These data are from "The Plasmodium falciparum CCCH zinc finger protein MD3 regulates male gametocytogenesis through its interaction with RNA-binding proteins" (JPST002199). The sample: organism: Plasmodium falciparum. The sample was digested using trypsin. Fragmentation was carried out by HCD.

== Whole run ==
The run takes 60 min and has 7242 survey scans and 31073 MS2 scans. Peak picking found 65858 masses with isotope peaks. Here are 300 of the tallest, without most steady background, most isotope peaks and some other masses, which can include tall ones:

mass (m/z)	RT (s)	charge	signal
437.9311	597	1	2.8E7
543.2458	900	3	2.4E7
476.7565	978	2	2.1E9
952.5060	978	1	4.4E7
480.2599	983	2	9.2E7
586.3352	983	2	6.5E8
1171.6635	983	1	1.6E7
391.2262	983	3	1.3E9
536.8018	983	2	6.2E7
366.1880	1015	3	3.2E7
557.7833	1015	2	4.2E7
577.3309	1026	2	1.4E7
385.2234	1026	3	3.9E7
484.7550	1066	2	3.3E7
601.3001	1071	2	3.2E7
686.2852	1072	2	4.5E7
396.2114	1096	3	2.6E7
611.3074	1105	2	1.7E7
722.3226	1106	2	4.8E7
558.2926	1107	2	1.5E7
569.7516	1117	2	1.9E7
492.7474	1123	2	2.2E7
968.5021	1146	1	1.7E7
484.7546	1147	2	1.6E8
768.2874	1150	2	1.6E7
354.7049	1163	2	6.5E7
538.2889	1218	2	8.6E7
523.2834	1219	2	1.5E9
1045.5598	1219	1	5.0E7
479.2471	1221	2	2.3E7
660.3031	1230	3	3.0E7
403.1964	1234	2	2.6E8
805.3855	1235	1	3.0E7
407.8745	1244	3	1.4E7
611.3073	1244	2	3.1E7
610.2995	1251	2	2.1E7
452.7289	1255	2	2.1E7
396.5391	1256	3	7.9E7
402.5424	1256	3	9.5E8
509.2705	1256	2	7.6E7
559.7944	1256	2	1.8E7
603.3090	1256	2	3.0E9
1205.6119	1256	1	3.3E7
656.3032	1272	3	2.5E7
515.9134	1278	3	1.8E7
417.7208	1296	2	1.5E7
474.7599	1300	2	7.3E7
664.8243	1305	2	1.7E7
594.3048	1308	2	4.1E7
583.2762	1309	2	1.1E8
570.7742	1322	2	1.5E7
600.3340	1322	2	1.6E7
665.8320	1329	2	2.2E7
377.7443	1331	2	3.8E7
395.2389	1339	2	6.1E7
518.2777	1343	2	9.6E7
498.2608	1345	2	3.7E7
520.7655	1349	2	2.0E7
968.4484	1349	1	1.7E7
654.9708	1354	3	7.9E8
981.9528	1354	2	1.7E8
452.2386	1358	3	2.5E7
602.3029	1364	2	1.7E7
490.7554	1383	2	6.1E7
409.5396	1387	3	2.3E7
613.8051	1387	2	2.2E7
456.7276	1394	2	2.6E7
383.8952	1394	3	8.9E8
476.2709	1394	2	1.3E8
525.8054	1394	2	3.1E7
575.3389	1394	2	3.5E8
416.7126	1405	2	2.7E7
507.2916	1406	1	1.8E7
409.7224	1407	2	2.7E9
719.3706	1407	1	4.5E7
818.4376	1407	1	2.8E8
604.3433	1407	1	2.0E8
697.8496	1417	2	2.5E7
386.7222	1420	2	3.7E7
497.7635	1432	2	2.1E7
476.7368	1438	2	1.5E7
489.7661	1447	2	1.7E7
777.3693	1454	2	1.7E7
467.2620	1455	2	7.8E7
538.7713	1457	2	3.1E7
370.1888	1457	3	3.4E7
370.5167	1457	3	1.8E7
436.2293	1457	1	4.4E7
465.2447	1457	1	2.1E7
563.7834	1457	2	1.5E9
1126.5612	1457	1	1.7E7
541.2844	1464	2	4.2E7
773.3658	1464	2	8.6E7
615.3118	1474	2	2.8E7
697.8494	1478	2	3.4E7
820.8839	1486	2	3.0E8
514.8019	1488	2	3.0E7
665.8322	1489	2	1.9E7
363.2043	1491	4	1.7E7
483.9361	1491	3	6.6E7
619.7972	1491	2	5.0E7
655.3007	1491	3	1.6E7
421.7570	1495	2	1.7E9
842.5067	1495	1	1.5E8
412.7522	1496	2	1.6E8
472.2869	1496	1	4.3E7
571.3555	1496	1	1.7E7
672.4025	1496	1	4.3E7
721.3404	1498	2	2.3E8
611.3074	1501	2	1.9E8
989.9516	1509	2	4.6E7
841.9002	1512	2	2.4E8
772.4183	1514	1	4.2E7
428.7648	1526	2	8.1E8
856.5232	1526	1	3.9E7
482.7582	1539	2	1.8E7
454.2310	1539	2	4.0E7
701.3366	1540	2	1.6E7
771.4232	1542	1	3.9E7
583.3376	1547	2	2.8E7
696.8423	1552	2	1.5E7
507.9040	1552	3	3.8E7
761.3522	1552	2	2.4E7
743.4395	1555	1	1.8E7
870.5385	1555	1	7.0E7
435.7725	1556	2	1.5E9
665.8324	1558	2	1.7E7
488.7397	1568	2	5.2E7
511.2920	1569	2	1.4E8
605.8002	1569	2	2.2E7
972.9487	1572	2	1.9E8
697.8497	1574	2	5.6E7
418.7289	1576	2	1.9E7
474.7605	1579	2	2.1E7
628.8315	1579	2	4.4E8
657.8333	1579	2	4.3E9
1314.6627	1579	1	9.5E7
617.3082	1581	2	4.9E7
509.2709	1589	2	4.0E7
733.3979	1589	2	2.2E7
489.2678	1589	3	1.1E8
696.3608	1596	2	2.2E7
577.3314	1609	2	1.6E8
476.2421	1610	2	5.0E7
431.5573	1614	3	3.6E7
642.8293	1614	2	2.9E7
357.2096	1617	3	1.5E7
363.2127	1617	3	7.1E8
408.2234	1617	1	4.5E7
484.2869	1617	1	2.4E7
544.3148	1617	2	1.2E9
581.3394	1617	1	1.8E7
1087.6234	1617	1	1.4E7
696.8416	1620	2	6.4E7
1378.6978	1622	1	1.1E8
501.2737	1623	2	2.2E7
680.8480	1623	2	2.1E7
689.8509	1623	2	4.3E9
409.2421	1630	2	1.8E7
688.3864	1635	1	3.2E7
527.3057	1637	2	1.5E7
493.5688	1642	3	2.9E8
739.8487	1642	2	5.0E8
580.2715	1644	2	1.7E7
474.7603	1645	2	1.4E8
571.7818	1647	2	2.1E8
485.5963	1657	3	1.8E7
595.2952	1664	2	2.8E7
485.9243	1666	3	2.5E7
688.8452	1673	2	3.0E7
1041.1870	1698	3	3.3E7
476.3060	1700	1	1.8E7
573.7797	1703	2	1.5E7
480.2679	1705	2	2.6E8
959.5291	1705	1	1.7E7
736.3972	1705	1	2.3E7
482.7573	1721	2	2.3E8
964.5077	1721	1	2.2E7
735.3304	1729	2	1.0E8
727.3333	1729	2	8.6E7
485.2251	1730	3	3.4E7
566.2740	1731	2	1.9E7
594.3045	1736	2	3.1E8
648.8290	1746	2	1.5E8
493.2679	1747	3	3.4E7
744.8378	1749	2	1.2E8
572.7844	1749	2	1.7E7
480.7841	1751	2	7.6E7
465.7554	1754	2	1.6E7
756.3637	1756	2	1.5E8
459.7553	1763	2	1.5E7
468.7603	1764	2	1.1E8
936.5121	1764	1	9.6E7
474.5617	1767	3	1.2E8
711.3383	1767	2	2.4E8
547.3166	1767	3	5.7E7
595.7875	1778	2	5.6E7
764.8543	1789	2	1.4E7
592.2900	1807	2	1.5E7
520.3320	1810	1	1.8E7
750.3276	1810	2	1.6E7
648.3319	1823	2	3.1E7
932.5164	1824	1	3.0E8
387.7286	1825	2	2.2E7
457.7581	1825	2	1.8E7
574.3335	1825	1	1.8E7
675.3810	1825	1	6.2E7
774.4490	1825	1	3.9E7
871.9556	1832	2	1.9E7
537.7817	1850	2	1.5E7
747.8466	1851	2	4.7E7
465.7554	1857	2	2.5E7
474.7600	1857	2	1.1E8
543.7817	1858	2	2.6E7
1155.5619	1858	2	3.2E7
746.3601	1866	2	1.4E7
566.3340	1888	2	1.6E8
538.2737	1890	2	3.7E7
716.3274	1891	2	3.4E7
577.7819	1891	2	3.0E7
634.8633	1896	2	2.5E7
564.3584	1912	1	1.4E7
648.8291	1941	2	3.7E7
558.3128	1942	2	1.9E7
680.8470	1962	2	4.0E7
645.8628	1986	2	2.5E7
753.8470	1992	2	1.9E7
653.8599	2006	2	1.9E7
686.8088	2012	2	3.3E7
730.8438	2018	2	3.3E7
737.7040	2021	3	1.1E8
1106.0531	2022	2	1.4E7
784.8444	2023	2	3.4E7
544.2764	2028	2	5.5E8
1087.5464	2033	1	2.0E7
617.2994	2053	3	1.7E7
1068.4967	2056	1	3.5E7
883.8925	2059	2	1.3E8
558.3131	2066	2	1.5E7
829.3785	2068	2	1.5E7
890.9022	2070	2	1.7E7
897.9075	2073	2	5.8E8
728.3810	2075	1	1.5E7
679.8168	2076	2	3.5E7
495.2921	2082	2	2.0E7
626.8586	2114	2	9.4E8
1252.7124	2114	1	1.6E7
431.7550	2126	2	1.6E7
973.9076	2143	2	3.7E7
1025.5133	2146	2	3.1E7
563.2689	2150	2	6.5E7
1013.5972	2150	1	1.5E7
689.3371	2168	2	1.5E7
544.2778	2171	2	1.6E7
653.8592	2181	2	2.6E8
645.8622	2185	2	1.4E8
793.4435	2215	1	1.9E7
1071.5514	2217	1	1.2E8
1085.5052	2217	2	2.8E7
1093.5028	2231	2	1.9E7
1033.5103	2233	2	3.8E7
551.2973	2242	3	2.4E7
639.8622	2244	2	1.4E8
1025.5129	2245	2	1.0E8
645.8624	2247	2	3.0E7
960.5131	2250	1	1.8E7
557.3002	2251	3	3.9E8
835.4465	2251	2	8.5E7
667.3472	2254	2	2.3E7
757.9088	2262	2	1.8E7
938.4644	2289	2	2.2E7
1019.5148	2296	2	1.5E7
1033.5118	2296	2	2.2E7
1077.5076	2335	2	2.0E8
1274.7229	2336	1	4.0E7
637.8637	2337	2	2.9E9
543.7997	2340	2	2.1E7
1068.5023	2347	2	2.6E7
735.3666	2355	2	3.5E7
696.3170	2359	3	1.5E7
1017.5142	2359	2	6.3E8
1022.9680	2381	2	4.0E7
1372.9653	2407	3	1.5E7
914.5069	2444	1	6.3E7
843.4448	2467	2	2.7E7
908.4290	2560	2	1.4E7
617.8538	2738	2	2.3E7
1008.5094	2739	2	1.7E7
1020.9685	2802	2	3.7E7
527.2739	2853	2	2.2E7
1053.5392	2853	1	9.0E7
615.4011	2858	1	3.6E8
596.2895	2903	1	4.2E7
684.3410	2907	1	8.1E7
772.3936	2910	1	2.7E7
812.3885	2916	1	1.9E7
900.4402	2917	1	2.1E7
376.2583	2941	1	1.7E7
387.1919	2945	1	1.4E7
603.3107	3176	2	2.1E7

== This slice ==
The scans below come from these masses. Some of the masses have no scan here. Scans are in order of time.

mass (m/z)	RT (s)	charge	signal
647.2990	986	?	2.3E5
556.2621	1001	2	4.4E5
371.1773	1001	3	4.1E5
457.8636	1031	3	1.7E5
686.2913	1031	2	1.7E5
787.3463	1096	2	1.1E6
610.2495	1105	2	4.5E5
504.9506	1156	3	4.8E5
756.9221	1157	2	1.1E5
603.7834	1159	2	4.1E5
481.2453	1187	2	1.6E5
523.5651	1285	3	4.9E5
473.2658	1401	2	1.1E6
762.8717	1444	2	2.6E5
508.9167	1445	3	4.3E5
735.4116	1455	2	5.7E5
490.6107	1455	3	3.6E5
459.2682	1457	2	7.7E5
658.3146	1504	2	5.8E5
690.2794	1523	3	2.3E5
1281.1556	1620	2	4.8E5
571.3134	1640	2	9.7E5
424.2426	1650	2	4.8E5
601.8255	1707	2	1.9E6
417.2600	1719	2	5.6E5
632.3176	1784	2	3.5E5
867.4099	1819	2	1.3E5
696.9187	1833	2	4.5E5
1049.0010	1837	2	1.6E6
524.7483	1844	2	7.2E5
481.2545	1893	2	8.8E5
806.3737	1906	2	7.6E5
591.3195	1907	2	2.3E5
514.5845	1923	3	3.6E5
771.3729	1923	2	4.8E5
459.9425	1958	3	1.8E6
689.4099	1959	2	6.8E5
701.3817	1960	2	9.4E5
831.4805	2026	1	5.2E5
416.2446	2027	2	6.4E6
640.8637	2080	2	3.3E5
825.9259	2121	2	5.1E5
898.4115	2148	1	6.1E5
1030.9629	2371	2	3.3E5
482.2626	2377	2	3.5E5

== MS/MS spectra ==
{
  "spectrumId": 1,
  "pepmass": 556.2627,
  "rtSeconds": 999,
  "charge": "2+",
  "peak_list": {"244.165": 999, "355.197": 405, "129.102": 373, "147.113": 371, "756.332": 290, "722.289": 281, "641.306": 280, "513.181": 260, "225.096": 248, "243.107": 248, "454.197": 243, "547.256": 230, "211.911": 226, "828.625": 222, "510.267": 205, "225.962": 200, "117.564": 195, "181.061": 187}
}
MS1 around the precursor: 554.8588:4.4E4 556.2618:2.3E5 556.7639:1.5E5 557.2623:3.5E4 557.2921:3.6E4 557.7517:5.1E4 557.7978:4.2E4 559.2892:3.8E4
Identified fragments:
147.113 → y1
244.165 → y2
510.267 → y4
641.306 → y5
756.332 → y6
243.107 → b2
129.102 → y1-H2O
355.197 → y3-H2O
225.096 → b2-H2O
454.197 → b4-NH3
722.289 → b6-NH3
547.256 → precursor-H2O^2
513.181 → internal DMHE
Proposed peptides:
1. QNIDMHEPK - confident, 99%

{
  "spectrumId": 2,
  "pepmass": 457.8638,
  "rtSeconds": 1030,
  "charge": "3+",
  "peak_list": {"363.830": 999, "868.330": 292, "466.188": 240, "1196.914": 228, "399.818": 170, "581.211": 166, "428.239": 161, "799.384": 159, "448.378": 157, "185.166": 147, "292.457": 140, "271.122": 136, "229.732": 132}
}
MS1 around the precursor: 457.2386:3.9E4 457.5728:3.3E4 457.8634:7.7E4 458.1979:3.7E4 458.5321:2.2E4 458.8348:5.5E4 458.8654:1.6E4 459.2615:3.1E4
Identified fragments:
466.188 → y3
581.211 → y4
868.330 → y7
Proposed peptides:
1. NNFKSAEDC[Carbamidomethyl]MR - fairly confident, 90%

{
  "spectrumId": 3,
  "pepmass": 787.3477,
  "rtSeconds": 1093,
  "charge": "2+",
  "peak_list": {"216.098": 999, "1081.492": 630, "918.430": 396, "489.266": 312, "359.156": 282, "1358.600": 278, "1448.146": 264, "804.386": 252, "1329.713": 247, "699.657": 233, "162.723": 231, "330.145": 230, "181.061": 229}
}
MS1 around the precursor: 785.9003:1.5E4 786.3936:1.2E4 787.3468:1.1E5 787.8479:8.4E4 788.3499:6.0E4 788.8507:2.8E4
Identified fragments:
489.266 → y4
804.386 → y7
918.430 → y8
1081.492 → y9
1358.600 → y11
216.098 → b2
330.145 → b3
359.156 → y3-NH3
Proposed peptides:
1. SQNYYNNNSLNDK - confident, 99%

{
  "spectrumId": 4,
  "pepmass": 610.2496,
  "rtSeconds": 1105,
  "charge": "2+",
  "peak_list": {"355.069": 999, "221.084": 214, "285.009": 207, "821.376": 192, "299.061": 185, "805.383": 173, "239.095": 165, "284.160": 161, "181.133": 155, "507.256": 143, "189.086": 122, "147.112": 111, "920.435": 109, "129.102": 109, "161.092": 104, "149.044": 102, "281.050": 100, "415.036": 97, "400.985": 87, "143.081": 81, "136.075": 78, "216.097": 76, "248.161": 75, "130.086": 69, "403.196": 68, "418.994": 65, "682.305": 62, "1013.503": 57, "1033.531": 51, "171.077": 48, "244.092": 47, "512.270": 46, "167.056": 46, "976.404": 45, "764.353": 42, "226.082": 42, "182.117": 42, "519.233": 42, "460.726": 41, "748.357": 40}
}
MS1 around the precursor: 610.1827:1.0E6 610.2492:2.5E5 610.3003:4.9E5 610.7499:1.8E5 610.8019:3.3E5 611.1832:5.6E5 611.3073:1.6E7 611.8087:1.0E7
Identified fragments:
147.112 → y1
519.233 → y4
682.305 → y5
976.404 → y7
244.092 → b2
129.102 → y1-H2O
130.086 → y1-NH3
226.082 → b2-H2O
216.097 → a2
136.075 → imm. Y
Proposed peptides:
1. NEYMYNEEK - fairly confident, 90%

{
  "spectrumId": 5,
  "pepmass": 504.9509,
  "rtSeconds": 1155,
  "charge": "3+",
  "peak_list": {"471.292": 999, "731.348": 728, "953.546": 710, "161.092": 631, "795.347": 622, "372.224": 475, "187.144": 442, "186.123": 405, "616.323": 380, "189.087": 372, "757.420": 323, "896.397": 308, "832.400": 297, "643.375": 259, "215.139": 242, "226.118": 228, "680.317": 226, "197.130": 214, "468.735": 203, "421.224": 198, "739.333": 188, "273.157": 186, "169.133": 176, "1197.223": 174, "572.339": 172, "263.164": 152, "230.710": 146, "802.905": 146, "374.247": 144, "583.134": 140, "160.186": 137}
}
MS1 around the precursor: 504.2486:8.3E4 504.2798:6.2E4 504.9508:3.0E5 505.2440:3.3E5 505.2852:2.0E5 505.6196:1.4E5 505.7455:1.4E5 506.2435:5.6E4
Identified fragments:
374.247 → y4
471.292 → y5
572.339 → y6
643.375 → y7
757.420 → y8
953.546 → y10
189.087 → b2
161.092 → a2
226.118 → internal PGA
273.157 → internal SGK
372.224 → internal SGKV
Proposed peptides:
1. TSSGKVPVNATPGAVK - fairly confident, 90%

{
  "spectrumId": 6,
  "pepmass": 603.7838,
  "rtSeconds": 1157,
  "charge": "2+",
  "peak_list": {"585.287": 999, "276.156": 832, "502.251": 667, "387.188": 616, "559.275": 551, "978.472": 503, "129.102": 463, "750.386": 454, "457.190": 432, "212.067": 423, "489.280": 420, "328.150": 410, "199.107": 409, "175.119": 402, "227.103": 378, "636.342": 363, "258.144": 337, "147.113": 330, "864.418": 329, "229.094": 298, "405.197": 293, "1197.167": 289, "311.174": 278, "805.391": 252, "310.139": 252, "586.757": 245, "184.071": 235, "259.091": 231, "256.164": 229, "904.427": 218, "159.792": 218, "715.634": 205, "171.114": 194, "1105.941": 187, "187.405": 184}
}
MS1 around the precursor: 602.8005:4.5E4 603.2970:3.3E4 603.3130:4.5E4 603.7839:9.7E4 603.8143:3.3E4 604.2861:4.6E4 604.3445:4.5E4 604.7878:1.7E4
Identified fragments:
175.119 → y1
489.280 → y4
636.342 → y5
750.386 → y6
864.418 → y7
978.472 → y8
229.094 → b2
457.190 → b4
212.067 → b2-NH3
Proposed peptides:
1. NNNNNFSNIR - confident, 99%

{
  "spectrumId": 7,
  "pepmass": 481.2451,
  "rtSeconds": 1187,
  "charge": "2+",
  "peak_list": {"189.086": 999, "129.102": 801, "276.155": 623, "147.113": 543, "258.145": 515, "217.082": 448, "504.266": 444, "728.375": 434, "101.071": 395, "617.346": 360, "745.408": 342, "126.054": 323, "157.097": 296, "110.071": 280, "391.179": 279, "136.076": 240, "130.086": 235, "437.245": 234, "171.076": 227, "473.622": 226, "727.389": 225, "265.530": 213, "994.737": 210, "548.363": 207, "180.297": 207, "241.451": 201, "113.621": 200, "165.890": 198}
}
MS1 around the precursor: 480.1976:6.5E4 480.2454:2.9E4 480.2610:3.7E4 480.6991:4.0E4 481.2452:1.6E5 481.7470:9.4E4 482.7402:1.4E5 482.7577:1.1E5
Identified fragments:
147.113 → y1
276.155 → y2
391.179 → y3
504.266 → y4
617.346 → y5
745.408 → y6
217.082 → b2
129.102 → y1-H2O
130.086 → y1-NH3
258.145 → y2-H2O
728.375 → y6-NH3
189.086 → a2
101.071 → imm. Q
Proposed peptides:
1. SEQILDEK - confident, 99%

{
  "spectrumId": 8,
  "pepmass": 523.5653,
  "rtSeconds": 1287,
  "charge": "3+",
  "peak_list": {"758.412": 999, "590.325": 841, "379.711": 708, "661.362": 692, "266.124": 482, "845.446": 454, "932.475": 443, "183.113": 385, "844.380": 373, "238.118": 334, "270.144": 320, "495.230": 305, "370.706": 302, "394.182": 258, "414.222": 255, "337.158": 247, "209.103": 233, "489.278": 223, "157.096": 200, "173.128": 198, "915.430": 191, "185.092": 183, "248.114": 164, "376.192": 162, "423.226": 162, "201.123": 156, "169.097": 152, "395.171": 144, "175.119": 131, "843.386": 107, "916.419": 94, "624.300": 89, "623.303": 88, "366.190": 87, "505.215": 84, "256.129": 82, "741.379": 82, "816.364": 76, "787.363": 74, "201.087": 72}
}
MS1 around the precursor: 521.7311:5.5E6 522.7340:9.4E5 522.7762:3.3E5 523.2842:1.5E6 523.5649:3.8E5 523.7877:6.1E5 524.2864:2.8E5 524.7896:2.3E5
Identified fragments: nothing assigned
Proposed peptides: unidentified
A peptide near this m/z would explain some peaks: LSSPATLNSR, charge 2, m/z 523.28; its peaks: y1 175.119, b2 201.123, y3 376.192, y4 489.278, y5 590.325, y6 661.362, y7 758.412, y8 845.446, y9 932.475

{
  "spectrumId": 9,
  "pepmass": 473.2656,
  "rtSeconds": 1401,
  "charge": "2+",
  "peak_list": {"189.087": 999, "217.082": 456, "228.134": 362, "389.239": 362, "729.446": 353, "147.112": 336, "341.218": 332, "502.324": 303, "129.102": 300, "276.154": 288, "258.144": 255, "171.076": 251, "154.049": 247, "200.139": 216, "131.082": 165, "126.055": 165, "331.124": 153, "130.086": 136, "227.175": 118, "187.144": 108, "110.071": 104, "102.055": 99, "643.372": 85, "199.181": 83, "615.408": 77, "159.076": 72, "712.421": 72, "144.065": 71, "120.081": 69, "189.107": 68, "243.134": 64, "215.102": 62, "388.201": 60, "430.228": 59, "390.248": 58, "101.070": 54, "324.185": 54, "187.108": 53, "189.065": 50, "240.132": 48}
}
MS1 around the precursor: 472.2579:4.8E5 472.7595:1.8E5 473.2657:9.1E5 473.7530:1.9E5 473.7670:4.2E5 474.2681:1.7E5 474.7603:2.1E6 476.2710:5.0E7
Identified fragments:
147.112 → y1
276.154 → y2
389.239 → y3
502.324 → y4
615.408 → y5
729.446 → y6
217.082 → b2
331.124 → b3
129.102 → y1-H2O
130.086 → y1-NH3
258.144 → y2-H2O
712.421 → y6-NH3
189.087 → a2
199.181 → internal II-CO
200.139 → internal NI-CO
227.175 → internal II
228.134 → internal NI
243.134 → internal IE
341.218 → internal NII
102.055 → imm. E
390.248 → y3 13C
Proposed peptides:
1. SENIIIEK - confident, 99%

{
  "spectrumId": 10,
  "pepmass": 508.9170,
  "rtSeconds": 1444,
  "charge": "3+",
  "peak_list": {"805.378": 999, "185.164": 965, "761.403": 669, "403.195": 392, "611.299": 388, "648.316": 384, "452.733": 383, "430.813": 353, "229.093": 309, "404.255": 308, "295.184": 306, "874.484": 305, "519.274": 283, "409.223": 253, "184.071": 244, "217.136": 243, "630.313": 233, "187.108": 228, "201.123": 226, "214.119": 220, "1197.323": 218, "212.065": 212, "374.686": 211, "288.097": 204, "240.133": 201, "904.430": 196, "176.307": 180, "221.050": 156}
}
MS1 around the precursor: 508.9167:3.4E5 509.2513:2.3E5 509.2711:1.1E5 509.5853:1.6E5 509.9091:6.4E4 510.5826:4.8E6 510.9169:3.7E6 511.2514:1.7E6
Identified fragments:
404.255 → y3
519.274 → y4
648.316 → y5
761.403 → y6
874.484 → y7
229.093 → b2
630.313 → y5-H2O
212.065 → b2-NH3
Proposed peptides:
1. NNYQMIIEDEKK - confident, 99%

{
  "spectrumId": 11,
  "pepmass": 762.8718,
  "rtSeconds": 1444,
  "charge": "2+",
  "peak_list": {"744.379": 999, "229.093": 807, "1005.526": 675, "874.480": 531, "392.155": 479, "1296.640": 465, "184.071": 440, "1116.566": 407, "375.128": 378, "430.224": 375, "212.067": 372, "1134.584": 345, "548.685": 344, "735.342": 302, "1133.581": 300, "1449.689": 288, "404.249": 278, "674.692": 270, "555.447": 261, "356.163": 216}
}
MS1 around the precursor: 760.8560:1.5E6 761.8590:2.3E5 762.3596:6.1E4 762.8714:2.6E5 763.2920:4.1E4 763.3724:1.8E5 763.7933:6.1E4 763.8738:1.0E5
The same neutral mass as scan 10, in a different charge state and at about the same time. Shared peaks include that scan's b2, y3 and y7.
Identified fragments:
404.249 → y3
874.480 → y7
1005.526 → y8
1133.581 → y9
1296.640 → y10
229.093 → b2
392.155 → b3
744.379 → y6-NH3
1116.566 → y9-NH3
212.067 → b2-NH3
375.128 → b3-NH3
1134.584 → y9 13C
Proposed peptides:
1. NNYQMIIEDEKK - fairly confident, 90%

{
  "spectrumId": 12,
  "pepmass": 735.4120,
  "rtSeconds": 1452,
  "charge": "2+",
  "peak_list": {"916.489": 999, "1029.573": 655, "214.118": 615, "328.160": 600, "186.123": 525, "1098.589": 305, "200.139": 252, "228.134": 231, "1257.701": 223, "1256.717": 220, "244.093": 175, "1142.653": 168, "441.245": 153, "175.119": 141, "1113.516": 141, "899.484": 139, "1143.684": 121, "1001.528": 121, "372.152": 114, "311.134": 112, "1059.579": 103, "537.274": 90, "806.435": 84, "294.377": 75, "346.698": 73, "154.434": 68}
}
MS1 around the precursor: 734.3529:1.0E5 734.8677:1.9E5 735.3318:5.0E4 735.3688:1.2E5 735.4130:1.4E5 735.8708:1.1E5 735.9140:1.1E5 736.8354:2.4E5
Identified fragments:
175.119 → y1
916.489 → y8
1029.573 → y9
1142.653 → y10
1256.717 → y11
214.118 → b2
328.160 → b3
441.245 → b4
311.134 → b3-NH3
186.123 → a2
200.139 → internal NI-CO
228.134 → internal NI
1257.701 → y11 13C
Proposed peptides:
1. NVNILGTNNNIKR - fairly confident, 90%

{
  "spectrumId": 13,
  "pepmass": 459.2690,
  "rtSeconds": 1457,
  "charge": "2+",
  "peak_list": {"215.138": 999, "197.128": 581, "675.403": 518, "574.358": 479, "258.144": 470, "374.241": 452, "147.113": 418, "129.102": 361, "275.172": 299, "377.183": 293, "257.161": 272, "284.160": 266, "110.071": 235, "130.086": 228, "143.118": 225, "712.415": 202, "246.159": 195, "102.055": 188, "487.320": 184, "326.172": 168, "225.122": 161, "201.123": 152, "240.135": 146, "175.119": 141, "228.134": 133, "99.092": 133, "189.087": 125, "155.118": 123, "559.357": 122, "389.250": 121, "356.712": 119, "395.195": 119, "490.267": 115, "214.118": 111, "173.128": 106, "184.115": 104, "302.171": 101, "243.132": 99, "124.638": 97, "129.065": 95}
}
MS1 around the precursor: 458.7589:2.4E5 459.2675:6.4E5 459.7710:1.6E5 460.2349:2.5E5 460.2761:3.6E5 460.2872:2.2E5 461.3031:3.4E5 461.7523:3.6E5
Identified fragments:
147.113 → y1
275.172 → y2
374.241 → y3
487.320 → y4
574.358 → y5
675.403 → y6
243.132 → b2
129.102 → y1-H2O
130.086 → y1-NH3
257.161 → y2-H2O
258.144 → y2-NH3
225.122 → b2-H2O
326.172 → b3-H2O
102.055 → a1
215.138 → a2
173.128 → internal SL-CO
189.087 → internal TS
201.123 → internal SL
228.134 → internal VQ
284.160 → internal LTS-H2O
302.171 → internal LTS
Proposed peptides:
1. ELTSLVQK - confident, 98%

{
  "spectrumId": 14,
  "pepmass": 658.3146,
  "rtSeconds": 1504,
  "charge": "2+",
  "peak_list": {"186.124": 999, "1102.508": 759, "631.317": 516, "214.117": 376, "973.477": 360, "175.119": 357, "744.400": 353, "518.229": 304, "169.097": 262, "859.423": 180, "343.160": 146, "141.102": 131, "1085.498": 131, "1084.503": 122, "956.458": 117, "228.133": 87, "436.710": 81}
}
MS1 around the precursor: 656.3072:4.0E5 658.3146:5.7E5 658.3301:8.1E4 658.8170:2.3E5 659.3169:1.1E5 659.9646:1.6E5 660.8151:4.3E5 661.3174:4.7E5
Identified fragments:
175.119 → y1
518.229 → y4
631.317 → y5
744.400 → y6
859.423 → y7
973.477 → y8
1102.508 → y9
214.117 → b2
343.160 → b3
1084.503 → y9-H2O
1085.498 → y9-NH3
186.124 → a2
228.133 → internal LN
Proposed peptides:
1. NVENDLLNNDR - confident, 99%

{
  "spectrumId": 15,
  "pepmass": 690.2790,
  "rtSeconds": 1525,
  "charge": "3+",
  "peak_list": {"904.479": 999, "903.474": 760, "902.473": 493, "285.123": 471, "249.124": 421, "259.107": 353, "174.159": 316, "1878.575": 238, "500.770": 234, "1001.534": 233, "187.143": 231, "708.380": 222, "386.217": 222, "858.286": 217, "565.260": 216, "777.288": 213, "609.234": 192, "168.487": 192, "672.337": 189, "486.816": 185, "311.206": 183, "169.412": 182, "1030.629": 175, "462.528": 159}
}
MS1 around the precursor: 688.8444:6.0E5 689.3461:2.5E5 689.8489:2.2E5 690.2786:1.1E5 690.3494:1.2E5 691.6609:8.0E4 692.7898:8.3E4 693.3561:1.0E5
Identified fragments: nothing assigned
Proposed peptides: unknown

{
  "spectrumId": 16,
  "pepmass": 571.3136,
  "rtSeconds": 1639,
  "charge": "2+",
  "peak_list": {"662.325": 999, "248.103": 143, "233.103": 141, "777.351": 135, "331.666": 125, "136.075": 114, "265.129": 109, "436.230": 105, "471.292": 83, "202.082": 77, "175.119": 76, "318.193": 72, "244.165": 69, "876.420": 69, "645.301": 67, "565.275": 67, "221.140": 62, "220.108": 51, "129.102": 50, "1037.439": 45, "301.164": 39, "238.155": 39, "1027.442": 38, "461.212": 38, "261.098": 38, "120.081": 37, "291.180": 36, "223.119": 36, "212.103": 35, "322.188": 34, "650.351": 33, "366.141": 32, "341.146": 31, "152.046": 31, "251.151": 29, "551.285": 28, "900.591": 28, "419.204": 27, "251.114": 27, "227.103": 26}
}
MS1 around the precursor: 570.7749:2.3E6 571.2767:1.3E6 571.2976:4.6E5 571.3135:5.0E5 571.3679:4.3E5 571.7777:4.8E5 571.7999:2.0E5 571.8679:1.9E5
Identified fragments:
471.292 → y4
202.082 → b2
129.102 → y1-H2O
Proposed peptides:
1. SNLNLEPNIK - tentative, 60%

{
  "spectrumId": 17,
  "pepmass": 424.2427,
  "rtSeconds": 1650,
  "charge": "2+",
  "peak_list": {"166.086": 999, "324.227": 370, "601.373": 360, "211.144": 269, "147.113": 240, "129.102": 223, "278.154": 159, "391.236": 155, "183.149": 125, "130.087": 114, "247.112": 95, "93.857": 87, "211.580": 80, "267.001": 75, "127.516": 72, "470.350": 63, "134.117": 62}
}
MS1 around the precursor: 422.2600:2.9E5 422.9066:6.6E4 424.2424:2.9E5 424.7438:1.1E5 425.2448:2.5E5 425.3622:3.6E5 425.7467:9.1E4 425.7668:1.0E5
Identified fragments:
147.113 → y1
278.154 → y2
391.236 → y3
601.373 → y5
247.112 → b2
129.102 → y1-H2O
130.087 → y1-NH3
324.227 → internal PLL
Proposed peptides:
1. VM[Oxidation]PLLMK - confident, 99%

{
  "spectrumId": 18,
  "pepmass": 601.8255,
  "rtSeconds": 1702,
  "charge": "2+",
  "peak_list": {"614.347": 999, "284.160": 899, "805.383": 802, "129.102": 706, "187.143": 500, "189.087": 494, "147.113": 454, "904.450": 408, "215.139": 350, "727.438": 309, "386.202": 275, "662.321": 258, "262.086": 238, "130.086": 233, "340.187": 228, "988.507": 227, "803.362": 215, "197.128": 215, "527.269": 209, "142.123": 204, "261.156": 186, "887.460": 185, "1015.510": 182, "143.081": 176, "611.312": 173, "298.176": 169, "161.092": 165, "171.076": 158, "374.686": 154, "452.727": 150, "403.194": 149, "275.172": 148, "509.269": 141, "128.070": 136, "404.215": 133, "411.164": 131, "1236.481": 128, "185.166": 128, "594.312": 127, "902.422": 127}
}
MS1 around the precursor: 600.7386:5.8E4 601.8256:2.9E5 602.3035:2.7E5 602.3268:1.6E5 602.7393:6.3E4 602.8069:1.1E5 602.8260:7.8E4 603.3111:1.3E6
Identified fragments:
147.113 → y1
275.172 → y2
404.215 → y3
614.347 → y5
727.438 → y6
887.460 → y7
988.507 → y8
215.139 → b2
129.102 → y1-H2O
130.086 → y1-NH3
386.202 → y3-H2O
197.128 → b2-H2O
298.176 → b3-H2O
187.143 → a2
340.187 → internal PIE
Proposed peptides:
1. LTTC[Carbamidomethyl]LPIEQK - confident, 99%

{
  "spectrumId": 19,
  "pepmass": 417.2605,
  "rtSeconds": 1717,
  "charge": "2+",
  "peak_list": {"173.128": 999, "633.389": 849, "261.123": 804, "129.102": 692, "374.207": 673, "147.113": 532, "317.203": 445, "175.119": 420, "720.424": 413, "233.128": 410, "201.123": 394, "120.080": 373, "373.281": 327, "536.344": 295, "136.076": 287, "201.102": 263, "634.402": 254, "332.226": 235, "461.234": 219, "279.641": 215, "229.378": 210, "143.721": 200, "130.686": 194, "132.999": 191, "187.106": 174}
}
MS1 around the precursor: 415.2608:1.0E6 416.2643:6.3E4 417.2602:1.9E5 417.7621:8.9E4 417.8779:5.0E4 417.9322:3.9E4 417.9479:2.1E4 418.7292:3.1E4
Identified fragments:
147.113 → y1
373.281 → y3
536.344 → y4
633.389 → y5
317.203 → y5^2
720.424 → y6
201.123 → b2
461.234 → b4
129.102 → y1-H2O
173.128 → a2
233.128 → internal PY-CO
261.123 → internal PY
374.207 → internal PYL
136.076 → imm. Y
634.402 → y5 13C
Proposed peptides:
1. ISPYLIK - confident, 98%

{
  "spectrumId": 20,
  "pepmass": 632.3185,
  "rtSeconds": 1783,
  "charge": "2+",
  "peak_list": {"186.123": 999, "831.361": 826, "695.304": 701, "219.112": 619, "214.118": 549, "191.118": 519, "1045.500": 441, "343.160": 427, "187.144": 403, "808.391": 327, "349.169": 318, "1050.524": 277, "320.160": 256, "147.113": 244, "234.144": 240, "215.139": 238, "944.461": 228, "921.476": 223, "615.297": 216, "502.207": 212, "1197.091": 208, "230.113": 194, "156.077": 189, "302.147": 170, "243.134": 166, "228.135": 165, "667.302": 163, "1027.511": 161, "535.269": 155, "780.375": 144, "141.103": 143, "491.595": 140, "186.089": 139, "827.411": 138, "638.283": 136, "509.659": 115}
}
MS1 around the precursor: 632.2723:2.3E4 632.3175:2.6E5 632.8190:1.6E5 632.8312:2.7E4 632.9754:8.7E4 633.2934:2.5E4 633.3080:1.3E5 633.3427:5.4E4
Identified fragments:
147.113 → y1
234.144 → y2
349.169 → y3
535.269 → y5
638.283 → y6
695.304 → y7
808.391 → y8
921.476 → y9
1050.524 → y10
214.118 → b2
343.160 → b3
186.123 → a2
215.139 → internal EL-CO
243.134 → internal EL
Proposed peptides:
1. NVELIGCSVDSK - fairly confident, 90%

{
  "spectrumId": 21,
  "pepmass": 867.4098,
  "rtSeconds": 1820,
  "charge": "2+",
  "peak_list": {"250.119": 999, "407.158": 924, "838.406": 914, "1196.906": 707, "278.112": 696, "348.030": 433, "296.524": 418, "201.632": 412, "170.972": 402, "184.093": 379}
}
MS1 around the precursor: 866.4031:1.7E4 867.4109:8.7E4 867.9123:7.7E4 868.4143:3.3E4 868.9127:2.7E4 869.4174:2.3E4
Identified fragments:
838.406 → y7
278.112 → b2
407.158 → b3
250.119 → a2
Proposed peptides:
1. NYELNYVTNNNTFK - tentative, 60%

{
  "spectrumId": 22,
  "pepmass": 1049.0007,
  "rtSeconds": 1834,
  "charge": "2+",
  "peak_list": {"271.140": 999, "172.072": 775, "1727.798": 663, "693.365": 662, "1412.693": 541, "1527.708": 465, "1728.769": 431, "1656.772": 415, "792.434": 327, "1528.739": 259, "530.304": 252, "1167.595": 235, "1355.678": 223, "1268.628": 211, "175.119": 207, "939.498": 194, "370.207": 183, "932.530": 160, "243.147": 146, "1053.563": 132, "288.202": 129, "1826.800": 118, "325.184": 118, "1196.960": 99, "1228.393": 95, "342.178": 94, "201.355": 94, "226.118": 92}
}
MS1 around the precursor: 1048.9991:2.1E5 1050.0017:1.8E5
Identified fragments:
175.119 → y1
288.202 → y2
530.304 → y4
693.365 → y5
792.434 → y6
939.498 → y7
1053.563 → y8
1167.595 → y9
1268.628 → y10
1355.678 → y11
1412.693 → y12
1527.708 → y13
1656.772 → y14
1727.798 → y15
172.072 → b2
271.140 → b3
370.207 → b4
243.147 → a3
Proposed peptides:
1. GNVVAEDGSTNNFVYNQIR - confident, 99%

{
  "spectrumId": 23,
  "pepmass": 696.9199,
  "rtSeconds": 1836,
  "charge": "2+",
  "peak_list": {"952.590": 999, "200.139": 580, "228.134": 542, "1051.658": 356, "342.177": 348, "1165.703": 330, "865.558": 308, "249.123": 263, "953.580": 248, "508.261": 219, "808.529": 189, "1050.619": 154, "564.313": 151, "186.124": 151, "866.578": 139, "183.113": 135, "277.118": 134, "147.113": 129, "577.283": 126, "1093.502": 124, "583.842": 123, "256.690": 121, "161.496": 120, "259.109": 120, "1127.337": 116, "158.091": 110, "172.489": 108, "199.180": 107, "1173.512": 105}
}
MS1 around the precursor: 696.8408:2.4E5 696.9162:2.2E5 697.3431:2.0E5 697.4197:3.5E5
Identified fragments:
147.113 → y1
808.529 → y7
865.558 → y8
952.590 → y9
1051.658 → y10
1165.703 → y11
228.134 → b2
342.177 → b3
1050.619 → b10
200.139 → a2
953.580 → y9 13C
Proposed peptides:
1. NLNVSGPVRLPVK - confident, 99%

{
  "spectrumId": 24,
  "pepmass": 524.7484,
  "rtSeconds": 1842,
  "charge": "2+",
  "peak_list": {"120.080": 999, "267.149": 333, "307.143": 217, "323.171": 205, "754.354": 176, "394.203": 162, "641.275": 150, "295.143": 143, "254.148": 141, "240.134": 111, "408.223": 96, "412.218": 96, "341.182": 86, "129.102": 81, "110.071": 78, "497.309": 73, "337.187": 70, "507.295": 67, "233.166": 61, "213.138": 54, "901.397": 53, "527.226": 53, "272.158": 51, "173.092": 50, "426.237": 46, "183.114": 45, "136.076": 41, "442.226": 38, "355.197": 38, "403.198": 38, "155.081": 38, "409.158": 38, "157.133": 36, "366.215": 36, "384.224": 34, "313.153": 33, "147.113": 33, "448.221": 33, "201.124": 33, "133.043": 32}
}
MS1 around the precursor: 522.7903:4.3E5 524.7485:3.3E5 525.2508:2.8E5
Identified fragments:
147.113 → y1
307.143 → y2
527.226 → y4
641.275 → y5
754.354 → y6
295.143 → b2
408.223 → b3
129.102 → y1-H2O
267.149 → a2
448.221 → internal LNGY
120.080 → imm. F
133.043 → imm. C(cam)
136.076 → imm. Y
Proposed peptides:
1. FFLNGYC[Carbamidomethyl]K - confident, 99%

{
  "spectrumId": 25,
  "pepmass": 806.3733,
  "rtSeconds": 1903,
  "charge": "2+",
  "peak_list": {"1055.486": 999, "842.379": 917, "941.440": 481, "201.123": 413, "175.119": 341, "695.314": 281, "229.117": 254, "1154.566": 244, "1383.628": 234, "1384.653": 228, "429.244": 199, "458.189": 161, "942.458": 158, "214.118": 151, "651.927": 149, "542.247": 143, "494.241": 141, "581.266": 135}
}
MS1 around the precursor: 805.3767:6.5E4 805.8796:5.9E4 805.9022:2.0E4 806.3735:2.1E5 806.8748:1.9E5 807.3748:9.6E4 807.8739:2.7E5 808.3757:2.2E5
Identified fragments:
175.119 → y1
494.241 → y4
581.266 → y5
695.314 → y6
842.379 → y7
941.440 → y8
1055.486 → y9
1154.566 → y10
1383.628 → y12
229.117 → b2
458.189 → b4
201.123 → a2
214.118 → internal NV
942.458 → y8 13C
1384.653 → y12 13C
Proposed peptides:
1. VEDNVNVFNSGFDR - confident, 99%

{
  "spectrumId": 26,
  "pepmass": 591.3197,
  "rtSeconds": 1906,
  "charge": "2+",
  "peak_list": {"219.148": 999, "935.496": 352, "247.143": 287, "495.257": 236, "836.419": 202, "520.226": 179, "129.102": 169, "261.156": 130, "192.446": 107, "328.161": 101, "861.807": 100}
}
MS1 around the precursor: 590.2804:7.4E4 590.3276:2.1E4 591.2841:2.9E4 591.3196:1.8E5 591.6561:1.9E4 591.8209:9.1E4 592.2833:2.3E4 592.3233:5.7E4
Identified fragments:
261.156 → y2
495.257 → y4
836.419 → y7
935.496 → y8
247.143 → b2
129.102 → y1-H2O
219.148 → a2
328.161 → internal VNN
Proposed peptides:
1. FVVNNISFNK - fairly confident, 90%

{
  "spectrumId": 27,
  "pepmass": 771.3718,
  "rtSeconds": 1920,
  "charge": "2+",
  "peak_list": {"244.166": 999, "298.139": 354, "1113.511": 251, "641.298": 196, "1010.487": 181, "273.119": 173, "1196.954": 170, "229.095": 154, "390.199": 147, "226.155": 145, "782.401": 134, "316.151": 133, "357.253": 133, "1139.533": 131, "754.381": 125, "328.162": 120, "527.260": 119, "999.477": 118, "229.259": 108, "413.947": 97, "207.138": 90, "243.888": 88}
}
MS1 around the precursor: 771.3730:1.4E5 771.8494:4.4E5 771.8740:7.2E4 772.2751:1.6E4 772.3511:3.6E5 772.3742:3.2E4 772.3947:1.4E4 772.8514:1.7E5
Identified fragments:
390.199 → y4
527.260 → y5
641.298 → y6
754.381 → y7
999.477 → y9
1113.511 → y10
316.151 → b3
298.139 → b3-H2O
Proposed peptides:
1. DSILNNMINHAGDK - confident, 99%

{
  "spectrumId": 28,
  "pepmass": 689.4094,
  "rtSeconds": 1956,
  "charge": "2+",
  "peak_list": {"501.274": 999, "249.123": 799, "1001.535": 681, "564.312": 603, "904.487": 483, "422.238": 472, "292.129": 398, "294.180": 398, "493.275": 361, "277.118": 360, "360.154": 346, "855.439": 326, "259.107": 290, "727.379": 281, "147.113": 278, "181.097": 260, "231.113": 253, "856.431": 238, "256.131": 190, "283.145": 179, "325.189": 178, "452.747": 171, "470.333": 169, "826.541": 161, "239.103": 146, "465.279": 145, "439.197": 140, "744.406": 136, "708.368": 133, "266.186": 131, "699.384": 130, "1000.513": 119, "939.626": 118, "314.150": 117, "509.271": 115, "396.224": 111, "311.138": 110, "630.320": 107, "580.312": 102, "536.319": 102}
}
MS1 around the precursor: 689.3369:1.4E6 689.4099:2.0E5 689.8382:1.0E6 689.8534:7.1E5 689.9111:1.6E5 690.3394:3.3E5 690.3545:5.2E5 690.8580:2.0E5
Identified fragments:
147.113 → y1
470.333 → y4
826.541 → y7
939.626 → y8
311.138 → b2
439.197 → b3
283.145 → a2
Proposed peptides:
1. FYQIIDKPIIK - fairly confident, 90%
Apparently also in the isolation window: EFTPPVQAAYQK, charge 2, m/z 689.85; its peaks: b2 277.118, y4 509.271, y5 580.312, y6 708.368, y8 904.487, y9 1001.535

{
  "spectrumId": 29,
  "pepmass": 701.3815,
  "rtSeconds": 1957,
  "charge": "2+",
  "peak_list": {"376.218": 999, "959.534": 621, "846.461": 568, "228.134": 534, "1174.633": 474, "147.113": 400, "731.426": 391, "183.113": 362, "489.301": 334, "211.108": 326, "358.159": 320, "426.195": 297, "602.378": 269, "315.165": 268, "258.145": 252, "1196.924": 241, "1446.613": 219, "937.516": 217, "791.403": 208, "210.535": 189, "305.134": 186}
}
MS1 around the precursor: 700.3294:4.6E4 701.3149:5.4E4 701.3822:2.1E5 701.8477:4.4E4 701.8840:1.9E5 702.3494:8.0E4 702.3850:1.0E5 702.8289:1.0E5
Identified fragments:
147.113 → y1
376.218 → y3
489.301 → y4
602.378 → y5
731.426 → y6
846.461 → y7
959.534 → y8
1174.633 → y10
228.134 → b2
315.165 → b3
258.145 → y2-NH3
211.108 → b2-NH3
426.195 → b4-NH3
358.159 → internal LDE
Proposed peptides:
1. LNSQLDELITQK - confident, 99%

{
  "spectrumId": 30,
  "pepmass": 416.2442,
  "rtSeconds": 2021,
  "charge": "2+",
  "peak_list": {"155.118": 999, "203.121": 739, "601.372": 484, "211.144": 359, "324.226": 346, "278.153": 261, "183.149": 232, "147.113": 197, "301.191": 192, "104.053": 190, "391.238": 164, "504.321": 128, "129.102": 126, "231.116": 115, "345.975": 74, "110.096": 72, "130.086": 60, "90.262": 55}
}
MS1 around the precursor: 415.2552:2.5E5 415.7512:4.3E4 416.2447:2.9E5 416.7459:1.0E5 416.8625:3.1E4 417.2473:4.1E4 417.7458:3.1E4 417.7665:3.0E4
Compared with scan 17, the neutral mass is about 16.00 Da lighter. The peaks in common include scan 17's y1, y2, y3 and y5. Moved by the same mass: that scan's b2 to 231.116.
Identified fragments:
147.113 → y1
278.153 → y2
391.238 → y3
504.321 → y4
601.372 → y5
301.191 → y5^2
231.116 → b2
129.102 → y1-H2O
130.086 → y1-NH3
203.121 → a2
183.149 → internal PL-CO
211.144 → internal PL
324.226 → internal PLL
104.053 → imm. M
Proposed peptides:
1. VMPLLMK - confident, 99%

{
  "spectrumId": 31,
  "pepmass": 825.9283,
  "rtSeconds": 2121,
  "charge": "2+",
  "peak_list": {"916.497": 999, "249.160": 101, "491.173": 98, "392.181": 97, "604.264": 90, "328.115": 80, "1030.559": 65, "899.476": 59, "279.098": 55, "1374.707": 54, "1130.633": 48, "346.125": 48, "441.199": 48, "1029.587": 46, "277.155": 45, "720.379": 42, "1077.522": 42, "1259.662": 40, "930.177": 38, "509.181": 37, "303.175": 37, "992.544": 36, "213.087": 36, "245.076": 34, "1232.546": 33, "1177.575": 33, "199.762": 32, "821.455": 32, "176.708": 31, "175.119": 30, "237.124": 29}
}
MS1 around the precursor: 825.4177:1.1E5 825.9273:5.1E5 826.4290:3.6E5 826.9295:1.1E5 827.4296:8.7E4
Identified fragments:
175.119 → y1
303.175 → y2
720.379 → y6
916.497 → y8
1029.587 → y9
1130.633 → y10
1259.662 → y11
1374.707 → y12
277.155 → b2
392.181 → b3
899.476 → y8-NH3
604.264 → b5-H2O
249.160 → a2
245.076 → internal DE
279.098 → internal YD
328.115 → internal DET-H2O
346.125 → internal DET
509.181 → internal YDET
Proposed peptides:
1. IYDETIPVGNFVQR - confident, 99%

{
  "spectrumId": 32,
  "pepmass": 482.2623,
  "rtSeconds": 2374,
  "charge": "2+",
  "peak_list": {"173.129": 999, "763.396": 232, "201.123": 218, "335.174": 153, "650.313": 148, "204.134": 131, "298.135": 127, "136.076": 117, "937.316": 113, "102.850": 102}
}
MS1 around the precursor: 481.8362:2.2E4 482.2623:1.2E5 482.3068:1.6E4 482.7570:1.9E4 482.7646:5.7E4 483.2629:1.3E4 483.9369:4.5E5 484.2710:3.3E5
Identified fragments:
204.134 → y2
335.174 → y3
650.313 → y6
763.396 → y7
201.123 → b2
173.129 → a2
Proposed peptides:
1. SLLDSLMGK - confident, 99%

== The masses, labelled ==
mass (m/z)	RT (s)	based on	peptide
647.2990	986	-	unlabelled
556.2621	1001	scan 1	QNIDMHEPK
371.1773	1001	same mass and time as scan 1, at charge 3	QNIDMHEPK
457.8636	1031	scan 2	NNFKSAEDC[Carbamidomethyl]MR
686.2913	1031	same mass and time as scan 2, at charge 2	NNFKSAEDC[Carbamidomethyl]MR
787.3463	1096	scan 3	SQNYYNNNSLNDK
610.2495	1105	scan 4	NEYMYNEEK
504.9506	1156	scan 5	TSSGKVPVNATPGAVK
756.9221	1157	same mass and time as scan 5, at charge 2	TSSGKVPVNATPGAVK
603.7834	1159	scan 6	NNNNNFSNIR
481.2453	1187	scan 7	SEQILDEK
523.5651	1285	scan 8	unlabelled
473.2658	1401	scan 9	SENIIIEK
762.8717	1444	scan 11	NNYQMIIEDEKK
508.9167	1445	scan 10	NNYQMIIEDEKK
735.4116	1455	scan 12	NVNILGTNNNIKR
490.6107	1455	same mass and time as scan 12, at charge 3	NVNILGTNNNIKR
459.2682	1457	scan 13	ELTSLVQK
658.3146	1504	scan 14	NVENDLLNNDR
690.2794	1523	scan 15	unlabelled
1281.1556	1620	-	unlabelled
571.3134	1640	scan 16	SNLNLEPNIK (uncertain)
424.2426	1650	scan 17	VM[Oxidation]PLLMK
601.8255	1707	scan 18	LTTC[Carbamidomethyl]LPIEQK
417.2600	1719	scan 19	ISPYLIK
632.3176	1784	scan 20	NVELIGCSVDSK
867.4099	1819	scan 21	NYELNYVTNNNTFK (uncertain)
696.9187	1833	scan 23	NLNVSGPVRLPVK
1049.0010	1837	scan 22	GNVVAEDGSTNNFVYNQIR
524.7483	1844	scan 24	FFLNGYC[Carbamidomethyl]K
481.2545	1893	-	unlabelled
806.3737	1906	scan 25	VEDNVNVFNSGFDR
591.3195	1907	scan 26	FVVNNISFNK
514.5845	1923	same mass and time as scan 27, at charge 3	DSILNNMINHAGDK
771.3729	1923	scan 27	DSILNNMINHAGDK
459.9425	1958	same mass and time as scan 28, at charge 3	FYQIIDKPIIK
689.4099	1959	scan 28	FYQIIDKPIIK
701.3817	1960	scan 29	LNSQLDELITQK
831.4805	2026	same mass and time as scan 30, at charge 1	VMPLLMK
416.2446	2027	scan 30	VMPLLMK
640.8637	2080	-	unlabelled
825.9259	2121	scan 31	IYDETIPVGNFVQR
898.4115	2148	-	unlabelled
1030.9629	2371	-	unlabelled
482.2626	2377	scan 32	SLLDSLMGK